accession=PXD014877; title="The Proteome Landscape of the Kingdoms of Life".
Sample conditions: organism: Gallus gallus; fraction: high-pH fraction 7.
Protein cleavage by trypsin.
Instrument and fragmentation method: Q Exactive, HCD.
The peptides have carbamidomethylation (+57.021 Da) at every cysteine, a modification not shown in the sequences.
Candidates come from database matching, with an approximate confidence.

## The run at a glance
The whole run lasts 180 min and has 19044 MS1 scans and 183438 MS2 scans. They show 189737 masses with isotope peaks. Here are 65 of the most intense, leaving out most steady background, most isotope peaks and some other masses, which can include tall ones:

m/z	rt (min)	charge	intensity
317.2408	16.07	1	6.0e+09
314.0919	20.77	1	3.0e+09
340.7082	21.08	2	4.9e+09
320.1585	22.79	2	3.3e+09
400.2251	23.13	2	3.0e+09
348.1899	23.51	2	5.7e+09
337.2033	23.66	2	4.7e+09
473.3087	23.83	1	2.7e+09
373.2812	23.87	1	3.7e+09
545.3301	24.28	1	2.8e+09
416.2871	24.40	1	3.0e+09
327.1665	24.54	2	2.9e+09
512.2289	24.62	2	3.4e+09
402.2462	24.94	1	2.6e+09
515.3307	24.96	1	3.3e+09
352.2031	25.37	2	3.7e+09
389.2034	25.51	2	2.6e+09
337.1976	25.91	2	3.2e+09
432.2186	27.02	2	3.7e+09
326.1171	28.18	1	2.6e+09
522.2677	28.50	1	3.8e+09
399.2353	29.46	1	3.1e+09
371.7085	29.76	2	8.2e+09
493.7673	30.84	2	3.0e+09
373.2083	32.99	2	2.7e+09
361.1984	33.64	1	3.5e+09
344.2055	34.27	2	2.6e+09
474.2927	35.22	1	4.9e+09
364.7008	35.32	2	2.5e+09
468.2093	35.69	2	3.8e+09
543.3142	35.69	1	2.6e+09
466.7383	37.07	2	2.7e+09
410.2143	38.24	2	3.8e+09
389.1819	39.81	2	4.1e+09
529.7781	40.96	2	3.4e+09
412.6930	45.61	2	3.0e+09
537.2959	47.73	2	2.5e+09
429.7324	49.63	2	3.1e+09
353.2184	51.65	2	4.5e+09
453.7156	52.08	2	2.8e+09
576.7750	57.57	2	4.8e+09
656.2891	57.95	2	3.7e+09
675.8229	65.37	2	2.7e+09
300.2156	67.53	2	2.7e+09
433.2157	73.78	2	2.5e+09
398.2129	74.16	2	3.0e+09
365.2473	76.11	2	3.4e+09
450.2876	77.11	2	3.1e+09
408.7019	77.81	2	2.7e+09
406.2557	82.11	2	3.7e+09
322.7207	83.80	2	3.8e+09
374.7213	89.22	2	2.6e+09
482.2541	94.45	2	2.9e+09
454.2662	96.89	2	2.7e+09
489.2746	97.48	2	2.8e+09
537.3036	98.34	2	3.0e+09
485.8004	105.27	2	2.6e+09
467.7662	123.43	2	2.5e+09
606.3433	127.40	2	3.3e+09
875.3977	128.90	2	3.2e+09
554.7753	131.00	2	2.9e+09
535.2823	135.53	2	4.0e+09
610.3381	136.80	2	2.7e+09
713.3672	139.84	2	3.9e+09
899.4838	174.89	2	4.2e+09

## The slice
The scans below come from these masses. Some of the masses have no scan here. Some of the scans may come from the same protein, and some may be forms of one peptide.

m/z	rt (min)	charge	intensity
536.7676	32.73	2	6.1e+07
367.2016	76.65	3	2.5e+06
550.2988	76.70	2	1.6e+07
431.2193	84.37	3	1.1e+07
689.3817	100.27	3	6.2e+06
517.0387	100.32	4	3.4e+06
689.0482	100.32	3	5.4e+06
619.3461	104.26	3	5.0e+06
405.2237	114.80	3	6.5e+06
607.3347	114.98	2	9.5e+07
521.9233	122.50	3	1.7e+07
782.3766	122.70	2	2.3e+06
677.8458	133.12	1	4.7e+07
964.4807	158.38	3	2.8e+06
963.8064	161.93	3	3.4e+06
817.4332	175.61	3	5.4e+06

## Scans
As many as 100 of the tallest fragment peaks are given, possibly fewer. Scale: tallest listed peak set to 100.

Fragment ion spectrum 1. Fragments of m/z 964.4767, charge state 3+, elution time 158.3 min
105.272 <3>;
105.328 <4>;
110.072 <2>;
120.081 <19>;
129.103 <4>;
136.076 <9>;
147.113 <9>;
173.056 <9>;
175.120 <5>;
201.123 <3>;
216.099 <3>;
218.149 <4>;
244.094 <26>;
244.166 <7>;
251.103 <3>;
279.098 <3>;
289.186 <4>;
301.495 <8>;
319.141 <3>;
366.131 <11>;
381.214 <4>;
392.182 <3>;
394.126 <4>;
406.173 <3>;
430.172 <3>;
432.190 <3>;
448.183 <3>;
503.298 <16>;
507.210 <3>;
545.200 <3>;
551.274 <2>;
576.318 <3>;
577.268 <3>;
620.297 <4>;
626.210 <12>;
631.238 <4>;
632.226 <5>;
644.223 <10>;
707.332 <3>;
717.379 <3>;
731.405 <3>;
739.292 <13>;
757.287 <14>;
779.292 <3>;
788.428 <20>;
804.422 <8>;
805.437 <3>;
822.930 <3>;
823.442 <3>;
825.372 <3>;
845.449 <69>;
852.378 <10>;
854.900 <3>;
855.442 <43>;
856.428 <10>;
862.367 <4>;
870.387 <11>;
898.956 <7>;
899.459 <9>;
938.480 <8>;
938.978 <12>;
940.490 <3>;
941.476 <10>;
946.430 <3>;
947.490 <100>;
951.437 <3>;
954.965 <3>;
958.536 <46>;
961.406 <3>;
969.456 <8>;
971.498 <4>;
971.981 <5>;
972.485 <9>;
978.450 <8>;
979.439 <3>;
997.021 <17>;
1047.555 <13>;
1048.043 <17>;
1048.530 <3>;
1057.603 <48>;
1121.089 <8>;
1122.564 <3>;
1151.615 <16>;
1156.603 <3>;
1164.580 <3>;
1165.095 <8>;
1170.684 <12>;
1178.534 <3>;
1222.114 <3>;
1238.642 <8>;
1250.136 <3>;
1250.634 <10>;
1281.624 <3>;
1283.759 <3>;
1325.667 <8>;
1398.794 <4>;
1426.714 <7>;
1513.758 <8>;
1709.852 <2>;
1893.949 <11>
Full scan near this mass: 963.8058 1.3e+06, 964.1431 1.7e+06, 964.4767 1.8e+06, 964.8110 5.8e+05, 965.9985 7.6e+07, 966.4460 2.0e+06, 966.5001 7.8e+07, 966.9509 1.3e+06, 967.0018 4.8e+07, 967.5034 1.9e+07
Leading candidate: N[Deamidated]GAFGNSFTVPSPVSTSSPIHSVDGASLR picked at isotope +2
Estimated confidence: probable, 90%
Alternatives: n/a
From: Tensin-1 (TNS1, Q04205)
Fragment matches: 947.490 y19 2+; 855.442 y17 2+; 244.094 b3; 120.081 imm. F; 997.021 y20 2+; 503.298 y5; 1151.615 y11; 1047.555 y21 2+; 938.978 y19-NH3 2+; 1893.949 y19; 941.476 y9; 1250.634 y25 2+ iso1; 899.459 y18 2+ iso1; 173.056 b2; 1513.758 y15; 938.480 y19-H2O 2+; 978.450 b10-H2O; 1238.642 y12; 1121.089 y22 2+; 804.422 y8; 1325.667 y13; 898.956 y18 2+; 1426.714 y14; 632.226 b7-NH3; 175.120 y1; 381.214 internal VPSP; 631.238 b7-H2O; 1164.580 y23 2+; 319.141 internal FGN; 545.200 b6-NH3; 779.292 b8-NH3; 576.318 y11 2+; 1250.136 y25 2+; 448.183 b5; 406.173 internal FGNS; 717.379 y7; 216.099 a3; 430.172 b5-H2O; 201.123 internal TV; 110.072 imm. H; 1709.852 y17

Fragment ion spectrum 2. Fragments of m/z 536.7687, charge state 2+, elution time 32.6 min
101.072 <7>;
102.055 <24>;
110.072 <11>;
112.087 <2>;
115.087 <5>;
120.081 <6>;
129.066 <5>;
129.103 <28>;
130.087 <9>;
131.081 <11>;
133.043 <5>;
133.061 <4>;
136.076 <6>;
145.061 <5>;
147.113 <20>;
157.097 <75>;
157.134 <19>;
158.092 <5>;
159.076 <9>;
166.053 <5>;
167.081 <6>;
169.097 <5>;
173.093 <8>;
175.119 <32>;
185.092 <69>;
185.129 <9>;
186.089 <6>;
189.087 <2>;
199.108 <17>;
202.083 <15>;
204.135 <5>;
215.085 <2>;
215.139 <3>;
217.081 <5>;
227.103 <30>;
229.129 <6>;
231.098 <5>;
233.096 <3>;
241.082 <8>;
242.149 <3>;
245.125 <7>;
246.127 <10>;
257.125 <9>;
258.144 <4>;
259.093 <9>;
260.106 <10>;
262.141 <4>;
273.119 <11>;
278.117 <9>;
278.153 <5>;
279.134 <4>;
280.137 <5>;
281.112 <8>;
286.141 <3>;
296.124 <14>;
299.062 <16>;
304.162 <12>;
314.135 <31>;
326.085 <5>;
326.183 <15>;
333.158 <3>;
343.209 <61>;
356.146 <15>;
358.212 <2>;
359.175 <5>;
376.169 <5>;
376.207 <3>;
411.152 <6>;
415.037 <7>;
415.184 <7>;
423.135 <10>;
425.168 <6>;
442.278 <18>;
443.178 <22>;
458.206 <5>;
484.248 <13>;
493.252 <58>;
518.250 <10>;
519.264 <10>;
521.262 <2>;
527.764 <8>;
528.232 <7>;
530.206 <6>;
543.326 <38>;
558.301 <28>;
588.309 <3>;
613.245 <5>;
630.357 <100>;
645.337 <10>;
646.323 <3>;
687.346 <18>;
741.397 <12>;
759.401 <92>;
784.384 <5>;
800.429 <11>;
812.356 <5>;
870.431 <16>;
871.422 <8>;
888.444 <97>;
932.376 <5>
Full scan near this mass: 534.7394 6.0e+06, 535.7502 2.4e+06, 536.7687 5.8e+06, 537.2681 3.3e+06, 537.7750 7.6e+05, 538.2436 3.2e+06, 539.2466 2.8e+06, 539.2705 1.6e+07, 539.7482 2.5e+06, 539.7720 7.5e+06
Leading candidate: SPEESTVPAR
Estimated confidence: secure, 99%
Alternatives: n/a
From: Tensin-1 (TNS1, Q04205)
Fragment matches: 630.357 y6; 888.444 y8; 759.401 y7; 157.097 a2; 185.092 b2; 343.209 y3; 493.252 y9 2+; 543.326 y5; 175.119 y1; 314.135 b3; 227.103 internal PE; 102.055 imm. E; 443.178 b4; 442.278 y4; 199.108 internal PE-CO; 870.431 y8-H2O; 356.146 internal PEE; 326.183 y3-NH3; 296.124 b3-H2O; 484.248 y9-H2O 2+; 741.397 y7-H2O; 259.093 internal EE; 527.764 precursor-H2O 2+; 241.082 internal EE-H2O; 871.422 y8-NH3; 415.184 a4; 425.168 b4-H2O; 229.129 y2-NH3; 530.206 b5; 167.081 b2-H2O; 217.081 internal ES; 231.098 internal EE-CO; 169.097 internal PA; 613.245 b6-H2O; 158.092 y1-NH3; 286.141 a3; 189.087 internal ST; 112.087 imm. R-NH3

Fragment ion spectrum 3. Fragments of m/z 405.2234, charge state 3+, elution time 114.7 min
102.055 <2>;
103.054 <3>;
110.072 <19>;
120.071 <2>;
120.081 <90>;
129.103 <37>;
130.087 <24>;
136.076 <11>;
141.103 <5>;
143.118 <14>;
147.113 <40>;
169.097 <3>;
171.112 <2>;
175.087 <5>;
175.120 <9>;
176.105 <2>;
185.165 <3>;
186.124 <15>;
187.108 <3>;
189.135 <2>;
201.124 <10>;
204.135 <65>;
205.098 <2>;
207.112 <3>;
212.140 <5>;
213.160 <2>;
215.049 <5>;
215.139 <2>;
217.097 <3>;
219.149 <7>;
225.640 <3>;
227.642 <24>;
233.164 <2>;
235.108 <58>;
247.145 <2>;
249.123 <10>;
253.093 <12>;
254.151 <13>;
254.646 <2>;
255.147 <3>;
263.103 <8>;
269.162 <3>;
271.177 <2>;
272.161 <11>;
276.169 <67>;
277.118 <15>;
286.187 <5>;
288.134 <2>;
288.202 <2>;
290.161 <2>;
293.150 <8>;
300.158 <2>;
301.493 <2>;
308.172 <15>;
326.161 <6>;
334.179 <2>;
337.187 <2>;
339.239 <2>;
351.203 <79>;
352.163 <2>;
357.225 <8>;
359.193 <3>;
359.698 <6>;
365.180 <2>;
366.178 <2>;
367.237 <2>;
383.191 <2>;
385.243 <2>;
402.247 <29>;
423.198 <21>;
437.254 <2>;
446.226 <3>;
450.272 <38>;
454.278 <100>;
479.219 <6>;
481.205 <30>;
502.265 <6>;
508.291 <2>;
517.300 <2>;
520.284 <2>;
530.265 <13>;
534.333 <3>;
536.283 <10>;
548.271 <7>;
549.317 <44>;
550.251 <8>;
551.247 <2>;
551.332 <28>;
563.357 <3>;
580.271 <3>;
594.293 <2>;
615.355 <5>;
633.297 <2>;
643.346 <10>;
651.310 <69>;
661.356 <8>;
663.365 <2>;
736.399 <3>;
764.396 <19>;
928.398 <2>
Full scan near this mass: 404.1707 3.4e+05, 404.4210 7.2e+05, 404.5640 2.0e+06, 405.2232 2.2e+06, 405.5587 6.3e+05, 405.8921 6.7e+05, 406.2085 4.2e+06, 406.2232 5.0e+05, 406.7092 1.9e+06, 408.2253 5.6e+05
Leading candidate: AVHDLDIVFGK
Estimated confidence: secure, 99%
Alternatives: n/a
From: Tensin-1 (TNS1, Q04205)
Fragment matches: 120.081 imm. F; 351.203 y3; 651.310 b6; 204.135 y2; 147.113 y1; 450.272 y4; 129.103 y1-H2O; 481.205 internal HDLD; 130.087 y1-NH3; 423.198 b4; 764.396 b7; 110.072 imm. H; 308.172 b3; 186.124 y2-H2O; 143.118 a2; 253.093 internal HD; 536.283 b5; 661.356 y6-NH3; 219.149 internal VF-CO; 326.161 b6 2+; 187.108 y2-NH3; 185.165 internal IV-CO; 563.357 y5; 736.399 a7; 225.640 y4 2+; 334.179 y3-NH3; 352.163 internal VHD; 247.145 internal VF; 171.112 b2; 366.178 internal HDL; 633.297 b6-H2O; 176.105 y3 2+; 213.160 internal IV; 290.161 b3-H2O; 205.098 internal FG; 508.291 a5

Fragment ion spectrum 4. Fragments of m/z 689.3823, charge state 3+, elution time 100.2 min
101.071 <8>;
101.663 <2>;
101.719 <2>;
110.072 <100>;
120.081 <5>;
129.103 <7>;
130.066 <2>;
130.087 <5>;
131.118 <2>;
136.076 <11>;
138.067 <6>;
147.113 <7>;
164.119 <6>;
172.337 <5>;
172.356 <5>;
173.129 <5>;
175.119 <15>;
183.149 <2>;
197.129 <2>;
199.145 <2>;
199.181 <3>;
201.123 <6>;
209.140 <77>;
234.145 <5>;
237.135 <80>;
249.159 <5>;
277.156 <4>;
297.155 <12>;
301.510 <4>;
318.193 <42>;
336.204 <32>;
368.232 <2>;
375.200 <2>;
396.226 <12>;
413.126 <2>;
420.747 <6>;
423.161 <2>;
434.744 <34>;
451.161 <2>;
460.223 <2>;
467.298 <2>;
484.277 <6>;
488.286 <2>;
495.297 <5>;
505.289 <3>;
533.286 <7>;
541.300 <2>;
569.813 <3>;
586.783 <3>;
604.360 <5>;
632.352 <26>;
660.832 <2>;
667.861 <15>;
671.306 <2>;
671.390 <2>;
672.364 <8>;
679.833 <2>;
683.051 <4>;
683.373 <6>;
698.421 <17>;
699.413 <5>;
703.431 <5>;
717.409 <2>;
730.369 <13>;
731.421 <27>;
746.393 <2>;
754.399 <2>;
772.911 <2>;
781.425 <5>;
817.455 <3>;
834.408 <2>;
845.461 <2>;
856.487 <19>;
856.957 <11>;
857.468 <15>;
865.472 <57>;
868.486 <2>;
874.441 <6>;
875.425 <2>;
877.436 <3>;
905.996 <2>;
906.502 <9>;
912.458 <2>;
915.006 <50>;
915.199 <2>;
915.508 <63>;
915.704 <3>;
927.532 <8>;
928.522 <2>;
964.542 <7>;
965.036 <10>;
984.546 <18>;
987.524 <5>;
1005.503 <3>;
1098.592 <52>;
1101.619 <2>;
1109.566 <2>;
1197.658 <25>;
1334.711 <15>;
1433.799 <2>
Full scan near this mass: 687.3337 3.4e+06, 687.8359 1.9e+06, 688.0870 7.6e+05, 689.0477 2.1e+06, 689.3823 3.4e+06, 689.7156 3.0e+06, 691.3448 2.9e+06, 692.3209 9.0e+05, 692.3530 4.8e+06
Leading candidate: HVVPAQVHVNGAGTPLLAER picked at isotope +1
Estimated confidence: secure, 99%
Alternatives: n/a
From: Tensin-1 (TNS1, Q04205)
Fragment matches: 110.072 imm. H; 237.135 b2; 209.140 a2; 915.508 y18 2+ iso1; 865.472 y17 2+; 1098.592 y11; 915.006 y18 2+; 318.193 b3-H2O; 434.744 b8 2+; 336.204 b3; 731.421 b7; 632.352 b6; 1197.658 y12; 856.487 y8; 984.546 y10; 698.421 y6; 175.119 y1; 1334.711 y13; 667.861 y13 2+; 297.155 internal PAQ; 396.226 internal VPAQ; 856.957 y17-NH3 2+; 965.036 y19 2+ iso1; 906.502 y18-NH3 2+; 927.532 y9; 101.071 imm. Q; 533.286 internal PAQVH; 964.542 y19 2+; 484.277 b9 2+; 683.373 precursor-NH3 3+; 604.360 a6; 703.431 a7; 781.425 y15 2+; 683.051 precursor-H2O 3+; 569.813 b11 2+; 868.486 b8; 772.911 y15-NH3 2+; 375.200 y3; 488.286 y4; 541.300 b10 2+; 199.145 internal VV; 197.129 internal VP; 1433.799 y14; 905.996 y18-H2O 2+

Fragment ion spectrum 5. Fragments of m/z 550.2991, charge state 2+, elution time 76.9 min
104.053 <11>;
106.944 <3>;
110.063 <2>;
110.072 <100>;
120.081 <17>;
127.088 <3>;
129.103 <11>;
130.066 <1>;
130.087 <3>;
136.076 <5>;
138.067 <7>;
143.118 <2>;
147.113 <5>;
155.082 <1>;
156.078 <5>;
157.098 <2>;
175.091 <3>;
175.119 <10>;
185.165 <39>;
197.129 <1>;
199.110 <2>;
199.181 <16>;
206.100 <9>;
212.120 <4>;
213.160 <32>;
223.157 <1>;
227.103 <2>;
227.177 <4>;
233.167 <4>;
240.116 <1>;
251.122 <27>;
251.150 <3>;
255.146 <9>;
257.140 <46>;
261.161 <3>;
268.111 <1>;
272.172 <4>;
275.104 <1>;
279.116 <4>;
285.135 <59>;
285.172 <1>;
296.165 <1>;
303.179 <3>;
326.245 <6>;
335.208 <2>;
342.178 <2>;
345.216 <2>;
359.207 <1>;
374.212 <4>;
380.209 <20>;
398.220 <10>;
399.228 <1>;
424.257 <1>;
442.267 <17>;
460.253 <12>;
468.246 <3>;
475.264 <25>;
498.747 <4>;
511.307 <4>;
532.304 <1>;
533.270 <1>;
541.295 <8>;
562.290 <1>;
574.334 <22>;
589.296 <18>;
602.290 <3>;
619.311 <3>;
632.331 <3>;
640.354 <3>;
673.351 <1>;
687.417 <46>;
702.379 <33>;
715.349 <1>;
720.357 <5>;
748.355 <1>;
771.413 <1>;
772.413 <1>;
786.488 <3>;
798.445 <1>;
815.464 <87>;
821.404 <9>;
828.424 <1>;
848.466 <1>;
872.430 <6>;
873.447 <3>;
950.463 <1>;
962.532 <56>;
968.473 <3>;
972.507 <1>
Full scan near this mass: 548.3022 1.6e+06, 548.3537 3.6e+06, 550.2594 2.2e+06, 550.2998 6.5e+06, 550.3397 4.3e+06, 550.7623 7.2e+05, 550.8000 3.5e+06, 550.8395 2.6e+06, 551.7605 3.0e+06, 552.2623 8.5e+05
Leading candidate: HFLIETSPR
Estimated confidence: secure, 99%
Alternatives: n/a
From: Tensin-1 (TNS1, Q04205)
Fragment matches: 110.072 imm. H; 815.464 y7; 285.135 b2; 962.532 y8; 257.140 a2; 702.379 y6; 380.209 b3-H2O; 589.296 y5; 120.081 imm. F; 199.181 internal LI-CO; 460.253 y4; 175.119 y1; 398.220 b3; 255.146 y2-NH3; 541.295 precursor-H2O 2+; 272.172 y2; 511.307 b4; 227.177 internal LI; 233.167 internal FL-CO; 261.161 internal FL; 342.178 y3-NH3; 359.207 y3; 399.228 y7-H2O 2+; 798.445 y7-NH3; 828.424 b7

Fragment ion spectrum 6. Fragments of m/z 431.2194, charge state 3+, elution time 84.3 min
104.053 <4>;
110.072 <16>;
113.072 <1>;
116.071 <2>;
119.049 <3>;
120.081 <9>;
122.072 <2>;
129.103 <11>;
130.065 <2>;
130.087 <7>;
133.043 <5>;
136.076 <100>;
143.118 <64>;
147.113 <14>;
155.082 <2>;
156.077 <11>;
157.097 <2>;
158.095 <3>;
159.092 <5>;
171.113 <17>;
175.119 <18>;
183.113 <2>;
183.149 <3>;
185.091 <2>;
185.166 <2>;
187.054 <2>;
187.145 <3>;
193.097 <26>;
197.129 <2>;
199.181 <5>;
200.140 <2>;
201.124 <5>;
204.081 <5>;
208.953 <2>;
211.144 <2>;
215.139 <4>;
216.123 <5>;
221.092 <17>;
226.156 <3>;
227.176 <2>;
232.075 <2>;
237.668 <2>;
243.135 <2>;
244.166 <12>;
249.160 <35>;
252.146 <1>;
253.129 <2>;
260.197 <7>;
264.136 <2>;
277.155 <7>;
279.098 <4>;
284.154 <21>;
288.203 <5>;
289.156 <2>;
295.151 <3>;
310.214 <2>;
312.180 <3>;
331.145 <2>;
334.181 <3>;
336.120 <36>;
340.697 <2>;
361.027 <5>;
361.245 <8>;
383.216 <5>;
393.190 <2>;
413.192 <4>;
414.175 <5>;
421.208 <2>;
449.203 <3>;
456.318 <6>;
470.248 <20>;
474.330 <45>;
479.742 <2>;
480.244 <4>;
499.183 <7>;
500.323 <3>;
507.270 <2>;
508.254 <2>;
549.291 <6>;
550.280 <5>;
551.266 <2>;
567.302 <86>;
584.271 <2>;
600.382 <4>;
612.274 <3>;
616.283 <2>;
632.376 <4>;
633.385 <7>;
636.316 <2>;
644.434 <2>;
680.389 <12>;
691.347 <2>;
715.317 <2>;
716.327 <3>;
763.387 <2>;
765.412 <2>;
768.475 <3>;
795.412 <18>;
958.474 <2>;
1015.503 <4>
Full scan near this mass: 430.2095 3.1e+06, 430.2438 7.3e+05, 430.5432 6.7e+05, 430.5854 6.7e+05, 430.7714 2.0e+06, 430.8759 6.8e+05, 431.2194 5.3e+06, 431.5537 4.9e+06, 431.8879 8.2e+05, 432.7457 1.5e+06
Leading candidate: LYGYDLPSAHR
Estimated confidence: secure, 99%
Alternatives: n/a
From: Tensin-1 (TNS1, Q04205)
Fragment matches: 136.076 imm. Y; 567.302 y5; 336.120 internal GYD; 249.160 a2; 193.097 internal YG-CO; 284.154 y5 2+; 470.248 y4; 795.412 y7; 175.119 y1; 221.092 internal YG; 110.072 imm. H; 680.389 y6; 499.183 internal YGYD; 277.155 b2; 549.291 y5-H2O; 550.280 y5-NH3; 383.216 y3; 279.098 internal YD; 1015.503 y9; 183.149 internal LP-CO; 312.180 y2; 158.095 y1-NH3; 612.274 b5; 449.203 internal GYDL; 295.151 y2-NH3; 334.181 b3; 584.271 a5; 508.254 y9 2+; 340.697 y6 2+; 958.474 y8; 393.190 internal PSAH; 157.097 internal PS-CO; 211.144 internal LP; 479.742 y8 2+; 185.091 internal PS

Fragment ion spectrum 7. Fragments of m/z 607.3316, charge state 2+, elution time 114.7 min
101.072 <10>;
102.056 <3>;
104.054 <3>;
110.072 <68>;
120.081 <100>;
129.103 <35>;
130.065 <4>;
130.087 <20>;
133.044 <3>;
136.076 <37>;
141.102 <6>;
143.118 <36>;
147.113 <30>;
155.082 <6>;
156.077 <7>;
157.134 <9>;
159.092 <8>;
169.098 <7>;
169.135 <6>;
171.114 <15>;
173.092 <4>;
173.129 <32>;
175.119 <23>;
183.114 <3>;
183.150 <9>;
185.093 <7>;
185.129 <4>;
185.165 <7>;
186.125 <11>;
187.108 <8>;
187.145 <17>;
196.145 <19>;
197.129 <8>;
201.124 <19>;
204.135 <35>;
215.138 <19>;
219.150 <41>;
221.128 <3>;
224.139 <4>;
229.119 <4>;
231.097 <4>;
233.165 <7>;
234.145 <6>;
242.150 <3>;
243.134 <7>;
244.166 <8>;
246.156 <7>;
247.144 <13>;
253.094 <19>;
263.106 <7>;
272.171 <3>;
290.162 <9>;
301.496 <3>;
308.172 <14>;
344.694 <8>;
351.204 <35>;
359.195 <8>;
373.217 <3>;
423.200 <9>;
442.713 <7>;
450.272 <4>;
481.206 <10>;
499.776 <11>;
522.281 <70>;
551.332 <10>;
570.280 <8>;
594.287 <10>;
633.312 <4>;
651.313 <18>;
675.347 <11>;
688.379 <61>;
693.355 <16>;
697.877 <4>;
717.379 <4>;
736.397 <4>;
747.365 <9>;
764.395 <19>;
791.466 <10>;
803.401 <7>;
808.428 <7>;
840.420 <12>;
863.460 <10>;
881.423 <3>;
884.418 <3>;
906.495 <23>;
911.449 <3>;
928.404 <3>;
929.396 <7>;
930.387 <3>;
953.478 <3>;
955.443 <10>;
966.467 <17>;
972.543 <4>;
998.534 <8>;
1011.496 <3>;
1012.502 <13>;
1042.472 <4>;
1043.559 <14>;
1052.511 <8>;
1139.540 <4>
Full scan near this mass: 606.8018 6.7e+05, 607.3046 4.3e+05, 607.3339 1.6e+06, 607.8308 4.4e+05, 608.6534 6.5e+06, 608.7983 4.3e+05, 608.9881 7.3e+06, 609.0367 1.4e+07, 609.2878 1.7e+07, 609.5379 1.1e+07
Same neutral mass as scan 3, at another charge and at about the same time. The peaks in common include that scan's b3, b4, b6, b7, y1, y2, y3 and y4.
Leading candidate: AVHDLDIVFGK
Estimated confidence: secure, 99%
Alternatives: n/a
From: Tensin-1 (TNS1, Q04205)
Fragment matches: 120.081 imm. F; 522.281 y9 2+; 110.072 imm. H; 219.150 internal VF-CO; 143.118 a2; 351.204 y3; 129.103 y1-H2O; 204.135 y2; 147.113 y1; 906.495 y8; 130.087 y1-NH3; 253.094 internal HD; 764.395 b7; 201.124 internal DL-CO; 651.313 b6; 171.114 b2; 308.172 b3; 1043.559 y9; 247.144 internal VF; 186.125 y2-H2O; 863.460 b8; 791.466 y7; 481.206 internal HDLD; 423.200 b4; 290.162 b3-H2O; 187.108 y2-NH3; 450.272 y4; 229.119 internal DL; 736.397 a7

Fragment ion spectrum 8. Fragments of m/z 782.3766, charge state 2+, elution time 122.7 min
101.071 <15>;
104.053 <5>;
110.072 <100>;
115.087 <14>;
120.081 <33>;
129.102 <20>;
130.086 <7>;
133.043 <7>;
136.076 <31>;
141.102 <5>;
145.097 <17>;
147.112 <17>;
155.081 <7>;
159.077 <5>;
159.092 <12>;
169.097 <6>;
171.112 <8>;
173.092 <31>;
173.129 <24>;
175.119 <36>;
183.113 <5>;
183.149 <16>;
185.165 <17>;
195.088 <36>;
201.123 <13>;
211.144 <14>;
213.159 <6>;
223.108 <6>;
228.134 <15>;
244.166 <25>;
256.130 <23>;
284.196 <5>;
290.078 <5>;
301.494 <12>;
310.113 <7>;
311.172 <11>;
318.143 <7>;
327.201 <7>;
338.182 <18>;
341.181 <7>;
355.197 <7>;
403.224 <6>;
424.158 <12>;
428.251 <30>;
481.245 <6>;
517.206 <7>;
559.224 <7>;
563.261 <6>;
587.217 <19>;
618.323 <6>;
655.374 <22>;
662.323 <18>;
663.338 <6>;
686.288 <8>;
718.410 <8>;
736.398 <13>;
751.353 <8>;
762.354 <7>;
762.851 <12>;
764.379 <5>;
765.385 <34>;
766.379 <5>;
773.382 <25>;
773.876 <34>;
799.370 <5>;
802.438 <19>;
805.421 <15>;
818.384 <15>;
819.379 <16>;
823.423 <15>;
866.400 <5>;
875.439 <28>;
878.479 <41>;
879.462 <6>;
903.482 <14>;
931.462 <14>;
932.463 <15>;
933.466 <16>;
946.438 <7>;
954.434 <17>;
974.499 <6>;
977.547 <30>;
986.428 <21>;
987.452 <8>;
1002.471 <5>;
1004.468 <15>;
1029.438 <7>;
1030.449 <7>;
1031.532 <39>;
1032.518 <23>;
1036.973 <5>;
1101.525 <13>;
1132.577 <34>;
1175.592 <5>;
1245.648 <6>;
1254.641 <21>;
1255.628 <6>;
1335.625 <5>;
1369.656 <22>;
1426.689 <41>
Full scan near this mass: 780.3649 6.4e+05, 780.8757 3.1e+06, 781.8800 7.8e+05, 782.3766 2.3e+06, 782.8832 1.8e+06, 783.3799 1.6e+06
Leading candidate: HGDNYVLFNLSER
Estimated confidence: probable, 90%
Alternatives: n/a
From: Tensin-1 (TNS1, Q04205)
Fragment matches: 110.072 imm. H; 878.479 y7; 1426.689 y12; 175.119 y1; 195.088 b2; 765.385 y6; 120.081 imm. F; 136.076 imm. Y; 977.547 y8; 773.382 precursor-H2O 2+; 1369.656 y11; 1254.641 y10; 587.217 b5; 424.158 b4; 686.288 b6; 559.224 a5; 310.113 b3; 946.438 b8; 618.323 y5; 799.370 b7

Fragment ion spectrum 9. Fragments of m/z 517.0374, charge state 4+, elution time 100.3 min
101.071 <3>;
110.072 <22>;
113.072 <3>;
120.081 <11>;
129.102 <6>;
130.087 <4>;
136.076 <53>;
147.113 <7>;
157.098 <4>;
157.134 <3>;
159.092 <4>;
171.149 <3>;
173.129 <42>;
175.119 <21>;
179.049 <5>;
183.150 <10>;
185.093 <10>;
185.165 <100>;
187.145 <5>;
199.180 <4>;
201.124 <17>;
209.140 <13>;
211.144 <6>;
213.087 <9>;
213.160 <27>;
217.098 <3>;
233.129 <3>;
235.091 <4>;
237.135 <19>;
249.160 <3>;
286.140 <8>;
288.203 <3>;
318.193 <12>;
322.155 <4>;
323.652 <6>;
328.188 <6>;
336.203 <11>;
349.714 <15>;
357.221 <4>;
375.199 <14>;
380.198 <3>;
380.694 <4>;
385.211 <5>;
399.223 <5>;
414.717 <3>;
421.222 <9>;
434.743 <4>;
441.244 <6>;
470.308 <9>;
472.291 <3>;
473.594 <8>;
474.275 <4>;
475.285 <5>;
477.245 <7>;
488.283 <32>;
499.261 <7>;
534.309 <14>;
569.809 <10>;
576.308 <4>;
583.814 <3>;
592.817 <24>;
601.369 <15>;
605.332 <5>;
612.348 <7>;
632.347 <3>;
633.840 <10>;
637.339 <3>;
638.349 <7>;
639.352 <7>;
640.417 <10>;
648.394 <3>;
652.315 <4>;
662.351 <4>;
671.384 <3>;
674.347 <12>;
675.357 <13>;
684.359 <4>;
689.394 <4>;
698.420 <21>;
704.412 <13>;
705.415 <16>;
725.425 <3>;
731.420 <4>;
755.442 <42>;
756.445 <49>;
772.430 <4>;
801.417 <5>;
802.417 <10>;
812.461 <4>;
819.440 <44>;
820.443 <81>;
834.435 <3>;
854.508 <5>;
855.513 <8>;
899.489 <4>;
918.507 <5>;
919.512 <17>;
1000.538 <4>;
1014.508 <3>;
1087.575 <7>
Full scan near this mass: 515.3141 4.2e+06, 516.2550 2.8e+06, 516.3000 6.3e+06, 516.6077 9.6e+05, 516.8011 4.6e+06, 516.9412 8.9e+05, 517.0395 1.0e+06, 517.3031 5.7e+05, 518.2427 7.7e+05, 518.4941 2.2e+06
Leading candidate: HVVPAQVHVNGAGTPLLAER
Estimated confidence: secure, 99%
Alternatives: n/a
From: Tensin-1 (TNS1, Q04205)
Fragment matches: 488.283 y4; 110.072 imm. H; 175.119 y1; 698.420 y6; 237.135 b2; 349.714 y6 2+; 601.369 y5; 375.199 y3; 209.140 a2; 675.357 b14-H2O 2+; 318.193 b3-H2O; 336.203 b3; 569.809 b11 2+; 633.840 b13 2+; 605.332 b12 2+; 434.743 b8 2+; 731.420 b7; 684.359 b14 2+; 101.071 imm. Q; 632.347 b6

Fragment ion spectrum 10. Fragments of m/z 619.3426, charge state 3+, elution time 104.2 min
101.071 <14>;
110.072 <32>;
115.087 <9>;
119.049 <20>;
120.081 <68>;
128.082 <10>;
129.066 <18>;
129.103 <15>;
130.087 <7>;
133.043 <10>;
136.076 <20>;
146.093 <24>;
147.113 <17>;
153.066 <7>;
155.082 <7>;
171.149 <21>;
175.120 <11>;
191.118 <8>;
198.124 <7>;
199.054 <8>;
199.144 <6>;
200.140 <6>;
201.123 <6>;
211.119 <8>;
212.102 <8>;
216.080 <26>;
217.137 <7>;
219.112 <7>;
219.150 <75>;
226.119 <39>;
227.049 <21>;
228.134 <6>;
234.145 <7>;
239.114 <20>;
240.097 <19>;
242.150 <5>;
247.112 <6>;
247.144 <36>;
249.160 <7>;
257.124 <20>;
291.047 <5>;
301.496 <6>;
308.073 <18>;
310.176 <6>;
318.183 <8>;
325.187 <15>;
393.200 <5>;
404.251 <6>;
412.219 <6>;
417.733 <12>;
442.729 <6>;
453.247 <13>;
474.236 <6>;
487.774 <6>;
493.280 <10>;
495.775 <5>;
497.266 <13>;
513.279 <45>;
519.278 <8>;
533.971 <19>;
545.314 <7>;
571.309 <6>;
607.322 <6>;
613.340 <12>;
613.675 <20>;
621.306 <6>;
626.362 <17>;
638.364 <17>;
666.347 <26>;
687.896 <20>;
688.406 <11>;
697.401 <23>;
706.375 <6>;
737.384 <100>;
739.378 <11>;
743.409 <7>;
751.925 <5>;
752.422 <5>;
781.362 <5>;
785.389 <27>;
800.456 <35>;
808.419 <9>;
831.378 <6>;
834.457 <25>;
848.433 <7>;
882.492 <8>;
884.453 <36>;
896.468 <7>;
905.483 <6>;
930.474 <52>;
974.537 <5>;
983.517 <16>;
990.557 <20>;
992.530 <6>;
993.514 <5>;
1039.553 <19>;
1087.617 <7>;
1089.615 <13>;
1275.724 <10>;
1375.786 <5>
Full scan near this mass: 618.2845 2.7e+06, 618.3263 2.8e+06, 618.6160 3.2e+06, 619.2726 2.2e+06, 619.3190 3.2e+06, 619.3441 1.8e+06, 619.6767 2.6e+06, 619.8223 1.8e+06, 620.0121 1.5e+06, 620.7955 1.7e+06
Leading candidate: QQPQVSVVGVHALPGSPR
Estimated confidence: secure, 99%
Alternatives: n/a
From: Tensin-1 (TNS1, Q04205)
Fragment matches: 513.279 y5; 800.456 y16 2+; 110.072 imm. H; 834.457 y8; 697.401 y7; 990.557 y10; 687.896 y14 2+; 239.114 b2-H2O; 257.124 b2; 613.675 precursor-NH3 3+; 533.971 y16 3+; 240.097 b2-NH3; 638.364 y13 2+; 626.362 y6; 325.187 internal PQV; 101.071 a1; 1089.615 y11; 453.247 internal QPQV; 613.340 precursor-H2O 3+; 417.733 y8 2+; 175.120 y1; 1275.724 y13; 743.409 y15-NH3 2+; 545.314 y11 2+; 607.322 b12-NH3 2+; 905.483 b9-H2O; 412.219 internal PQVS; 571.309 b11-H2O 2+; 752.422 y15 2+ iso1; 495.775 y10 2+; 751.925 y15 2+

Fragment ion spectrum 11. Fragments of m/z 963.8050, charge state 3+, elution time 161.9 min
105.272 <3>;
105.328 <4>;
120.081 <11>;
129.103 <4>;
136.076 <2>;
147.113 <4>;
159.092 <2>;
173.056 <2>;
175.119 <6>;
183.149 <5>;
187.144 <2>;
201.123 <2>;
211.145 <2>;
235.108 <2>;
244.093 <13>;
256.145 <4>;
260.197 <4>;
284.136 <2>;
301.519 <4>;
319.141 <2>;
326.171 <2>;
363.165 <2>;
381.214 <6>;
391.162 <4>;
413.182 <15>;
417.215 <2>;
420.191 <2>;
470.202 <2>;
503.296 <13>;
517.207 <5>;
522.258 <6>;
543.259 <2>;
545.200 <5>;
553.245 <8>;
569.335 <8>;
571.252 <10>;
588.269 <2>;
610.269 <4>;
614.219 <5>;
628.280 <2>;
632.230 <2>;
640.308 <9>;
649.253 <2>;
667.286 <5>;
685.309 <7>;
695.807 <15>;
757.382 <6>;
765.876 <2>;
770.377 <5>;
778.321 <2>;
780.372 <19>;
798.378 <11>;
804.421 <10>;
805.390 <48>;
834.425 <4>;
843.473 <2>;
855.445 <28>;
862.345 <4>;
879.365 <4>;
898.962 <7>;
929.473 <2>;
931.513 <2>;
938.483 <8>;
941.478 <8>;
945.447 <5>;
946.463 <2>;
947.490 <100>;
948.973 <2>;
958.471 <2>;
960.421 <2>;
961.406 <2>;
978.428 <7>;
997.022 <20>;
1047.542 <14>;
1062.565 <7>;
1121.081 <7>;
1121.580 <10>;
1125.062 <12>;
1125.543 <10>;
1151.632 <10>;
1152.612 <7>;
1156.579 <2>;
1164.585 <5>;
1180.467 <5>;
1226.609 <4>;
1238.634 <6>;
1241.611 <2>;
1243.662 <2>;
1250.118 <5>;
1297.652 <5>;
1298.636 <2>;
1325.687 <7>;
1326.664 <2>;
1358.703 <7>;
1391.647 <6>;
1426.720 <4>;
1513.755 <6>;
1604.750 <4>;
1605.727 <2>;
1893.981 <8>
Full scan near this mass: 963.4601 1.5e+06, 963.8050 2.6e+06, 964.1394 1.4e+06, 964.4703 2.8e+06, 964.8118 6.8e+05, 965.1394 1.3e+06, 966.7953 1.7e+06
Leading candidate: N[Deamidated]GAFGNSFTVPSPVSTSSPIHSVDGASLR
Estimated confidence: probable, 95%
Alternatives: n/a
From: Tensin-1 (TNS1, Q04205)
Fragment matches: 947.490 y19 2+; 855.445 y17 2+; 997.022 y20 2+; 1047.542 y21 2+; 244.093 b3; 503.296 y5; 120.081 imm. F; 1121.580 y22 2+ iso1; 804.421 y8; 1151.632 y11; 1893.981 y19; 938.483 y19-H2O 2+; 941.478 y9; 978.428 b10-H2O; 1325.687 y13; 898.962 y18 2+; 1121.081 y22 2+; 1513.755 y15; 381.214 internal VPSP; 175.119 y1; 757.382 y15 2+; 1238.634 y12; 1164.585 y23 2+; 183.149 internal PI-CO; 545.200 b6-NH3; 1250.118 y25 2+; 1426.720 y14; 879.365 b9-H2O; 391.162 b4; 201.123 internal TV; 632.230 b7-NH3; 363.165 a4; 173.056 b2; 319.141 internal FGN; 778.321 b8-H2O; 649.253 b7; 235.108 internal SF; 211.145 internal PI; 1241.611 y25-NH3 2+

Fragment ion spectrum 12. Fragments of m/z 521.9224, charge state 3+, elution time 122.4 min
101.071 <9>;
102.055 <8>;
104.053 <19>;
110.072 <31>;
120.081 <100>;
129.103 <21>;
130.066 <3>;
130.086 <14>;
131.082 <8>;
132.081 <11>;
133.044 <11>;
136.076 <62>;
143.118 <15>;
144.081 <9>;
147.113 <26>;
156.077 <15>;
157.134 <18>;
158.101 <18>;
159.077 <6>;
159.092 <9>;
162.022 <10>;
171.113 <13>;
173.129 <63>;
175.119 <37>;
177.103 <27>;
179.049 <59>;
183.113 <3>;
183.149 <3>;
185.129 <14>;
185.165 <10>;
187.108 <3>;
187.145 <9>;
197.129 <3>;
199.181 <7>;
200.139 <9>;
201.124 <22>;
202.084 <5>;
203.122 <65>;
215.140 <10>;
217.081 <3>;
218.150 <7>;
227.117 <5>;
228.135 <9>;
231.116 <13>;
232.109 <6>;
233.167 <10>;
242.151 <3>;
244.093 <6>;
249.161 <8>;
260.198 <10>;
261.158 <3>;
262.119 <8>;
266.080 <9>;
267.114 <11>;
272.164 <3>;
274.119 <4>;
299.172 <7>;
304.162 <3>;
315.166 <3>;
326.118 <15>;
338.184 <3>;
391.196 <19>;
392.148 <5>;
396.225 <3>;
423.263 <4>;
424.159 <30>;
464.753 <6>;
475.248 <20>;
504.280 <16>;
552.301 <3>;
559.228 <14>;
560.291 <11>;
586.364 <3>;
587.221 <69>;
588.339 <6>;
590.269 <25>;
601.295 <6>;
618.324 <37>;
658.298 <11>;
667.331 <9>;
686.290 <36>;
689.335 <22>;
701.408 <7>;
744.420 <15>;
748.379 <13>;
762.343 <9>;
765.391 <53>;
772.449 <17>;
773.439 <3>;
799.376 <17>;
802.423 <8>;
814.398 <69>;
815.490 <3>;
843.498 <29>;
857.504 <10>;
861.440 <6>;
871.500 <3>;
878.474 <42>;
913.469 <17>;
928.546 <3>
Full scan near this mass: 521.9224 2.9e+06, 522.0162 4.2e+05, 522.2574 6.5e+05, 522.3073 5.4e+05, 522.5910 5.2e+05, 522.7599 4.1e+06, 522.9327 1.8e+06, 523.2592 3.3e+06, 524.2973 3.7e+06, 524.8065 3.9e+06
The same neutral mass as scan 8, at another charge and at about the same time. The peaks in common include that scan's b4, b5, b6, b7, y1, y5, y6 and y7.
Leading candidate: HGDNYVLFNLSER
Estimated confidence: secure, 99%
Alternatives: n/a
From: Tensin-1 (TNS1, Q04205)
Fragment matches: 120.081 imm. F; 587.221 b5; 136.076 imm. Y; 765.391 y6; 878.474 y7; 175.119 y1; 618.324 y5; 686.290 b6; 110.072 imm. H; 424.159 b4; 391.196 y3; 799.376 b7; 504.280 y4; 559.228 a5; 658.298 a6; 102.055 imm. E; 861.440 y7-NH3; 601.295 y5-NH3; 315.166 internal NLS; 304.162 y2

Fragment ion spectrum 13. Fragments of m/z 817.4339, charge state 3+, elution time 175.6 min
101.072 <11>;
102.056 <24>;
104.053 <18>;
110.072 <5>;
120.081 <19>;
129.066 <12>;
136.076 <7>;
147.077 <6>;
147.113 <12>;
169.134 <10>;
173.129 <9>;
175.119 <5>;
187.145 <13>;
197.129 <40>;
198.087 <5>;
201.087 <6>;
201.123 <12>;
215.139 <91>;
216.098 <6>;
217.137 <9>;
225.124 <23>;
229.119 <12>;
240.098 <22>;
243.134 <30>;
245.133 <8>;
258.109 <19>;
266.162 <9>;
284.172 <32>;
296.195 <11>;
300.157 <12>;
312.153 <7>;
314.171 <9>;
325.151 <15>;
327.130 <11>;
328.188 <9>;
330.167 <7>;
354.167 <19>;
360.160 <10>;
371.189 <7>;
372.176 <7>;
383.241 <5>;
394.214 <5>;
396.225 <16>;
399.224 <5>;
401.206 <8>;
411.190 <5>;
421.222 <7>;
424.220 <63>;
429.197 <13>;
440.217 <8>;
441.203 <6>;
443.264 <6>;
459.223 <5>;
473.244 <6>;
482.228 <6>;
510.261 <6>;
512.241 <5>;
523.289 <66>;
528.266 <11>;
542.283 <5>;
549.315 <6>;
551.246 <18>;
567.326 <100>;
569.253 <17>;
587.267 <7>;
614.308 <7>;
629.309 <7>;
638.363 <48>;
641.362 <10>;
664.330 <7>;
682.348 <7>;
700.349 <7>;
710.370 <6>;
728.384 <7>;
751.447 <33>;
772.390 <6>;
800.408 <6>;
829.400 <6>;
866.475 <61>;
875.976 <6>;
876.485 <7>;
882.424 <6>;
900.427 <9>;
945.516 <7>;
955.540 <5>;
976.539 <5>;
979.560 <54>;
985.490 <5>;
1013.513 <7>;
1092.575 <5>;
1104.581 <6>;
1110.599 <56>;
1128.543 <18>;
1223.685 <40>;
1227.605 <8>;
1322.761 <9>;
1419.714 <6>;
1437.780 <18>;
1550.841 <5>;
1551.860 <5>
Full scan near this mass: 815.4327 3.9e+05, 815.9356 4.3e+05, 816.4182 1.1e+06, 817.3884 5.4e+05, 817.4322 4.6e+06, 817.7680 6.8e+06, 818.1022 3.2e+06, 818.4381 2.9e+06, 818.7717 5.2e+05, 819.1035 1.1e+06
Leading candidate: EIEQSIEALDVLMLDLAPSVHK
Estimated confidence: secure, 99%
Alternatives: n/a
From: Tensin-1 (TNS1, Q04205)
Fragment matches: 567.326 y5; 215.139 a2; 866.475 y8; 1110.599 y10; 979.560 y9; 638.363 y6; 1223.685 y11; 751.447 y7; 284.172 y2; 243.134 b2; 102.056 a1; 225.124 b2-H2O; 240.098 internal EQ-H2O; 258.109 internal EQ; 354.167 b3-H2O; 1128.543 b10; 1437.780 y13; 104.053 imm. M; 569.253 b5-H2O; 429.197 internal EALD; 201.123 internal SI; 229.119 internal LD; 300.157 internal ALD; 147.113 y1; 101.072 imm. Q; 360.160 internal MLD; 266.162 y2-H2O; 173.129 internal SI-CO; 900.427 b8; 217.137 internal LM-CO; 328.188 internal LDV; 314.171 internal IEA; 1322.761 y12; 1227.605 b11; 401.206 internal SIEA; 245.133 internal LM; 587.267 b5; 330.167 internal SIE; 682.348 b6-H2O; 421.222 internal PSVH; 876.485 y16 2+ iso1; 372.176 b3; 700.349 b6; 312.153 internal SIE-H2O; 1013.513 b9; 473.244 internal LMLD; 829.400 b7; 882.424 b8-H2O; 201.087 internal EA; 216.098 internal QS; 875.976 y16 2+; 549.315 y5-H2O; 1104.581 y20 2+; 482.228 b4-H2O; 383.241 y3; 198.087 internal QS-H2O; 110.072 imm. H; 399.224 internal ALDV

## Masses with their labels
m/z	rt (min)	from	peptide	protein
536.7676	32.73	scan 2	SPEESTVPAR	TNS1
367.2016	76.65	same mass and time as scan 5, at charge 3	HFLIETSPR	TNS1
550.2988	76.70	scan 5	HFLIETSPR	TNS1
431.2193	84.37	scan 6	LYGYDLPSAHR	TNS1
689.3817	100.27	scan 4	HVVPAQVHVNGAGTPLLAER picked at isotope +1	TNS1
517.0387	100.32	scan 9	HVVPAQVHVNGAGTPLLAER	TNS1
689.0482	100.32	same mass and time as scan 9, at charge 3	HVVPAQVHVNGAGTPLLAER	TNS1
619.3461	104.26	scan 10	QQPQVSVVGVHALPGSPR	TNS1
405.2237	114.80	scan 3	AVHDLDIVFGK	TNS1
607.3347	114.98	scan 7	AVHDLDIVFGK	TNS1
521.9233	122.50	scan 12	HGDNYVLFNLSER	TNS1
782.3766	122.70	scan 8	HGDNYVLFNLSER	TNS1
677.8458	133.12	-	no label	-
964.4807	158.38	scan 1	N[Deamidated]GAFGNSFTVPSPVSTSSPIHSVDGASLR picked at isotope +2	TNS1
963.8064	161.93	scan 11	N[Deamidated]GAFGNSFTVPSPVSTSSPIHSVDGASLR	TNS1
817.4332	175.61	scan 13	EIEQSIEALDVLMLDLAPSVHK	TNS1

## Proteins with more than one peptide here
- Scans 1, 2, 3, 4, 5, 6, 7, 8, 9, 10, 11, 12 and 13: 9 peptides of Tensin-1 (TNS1, Q04205). These scans cover residues 105-117, 326-336, 543-562, 695-705, 799-820, 992-1001, 1147-1175, 1250-1267 and 1535-1543 of its 1744 residues.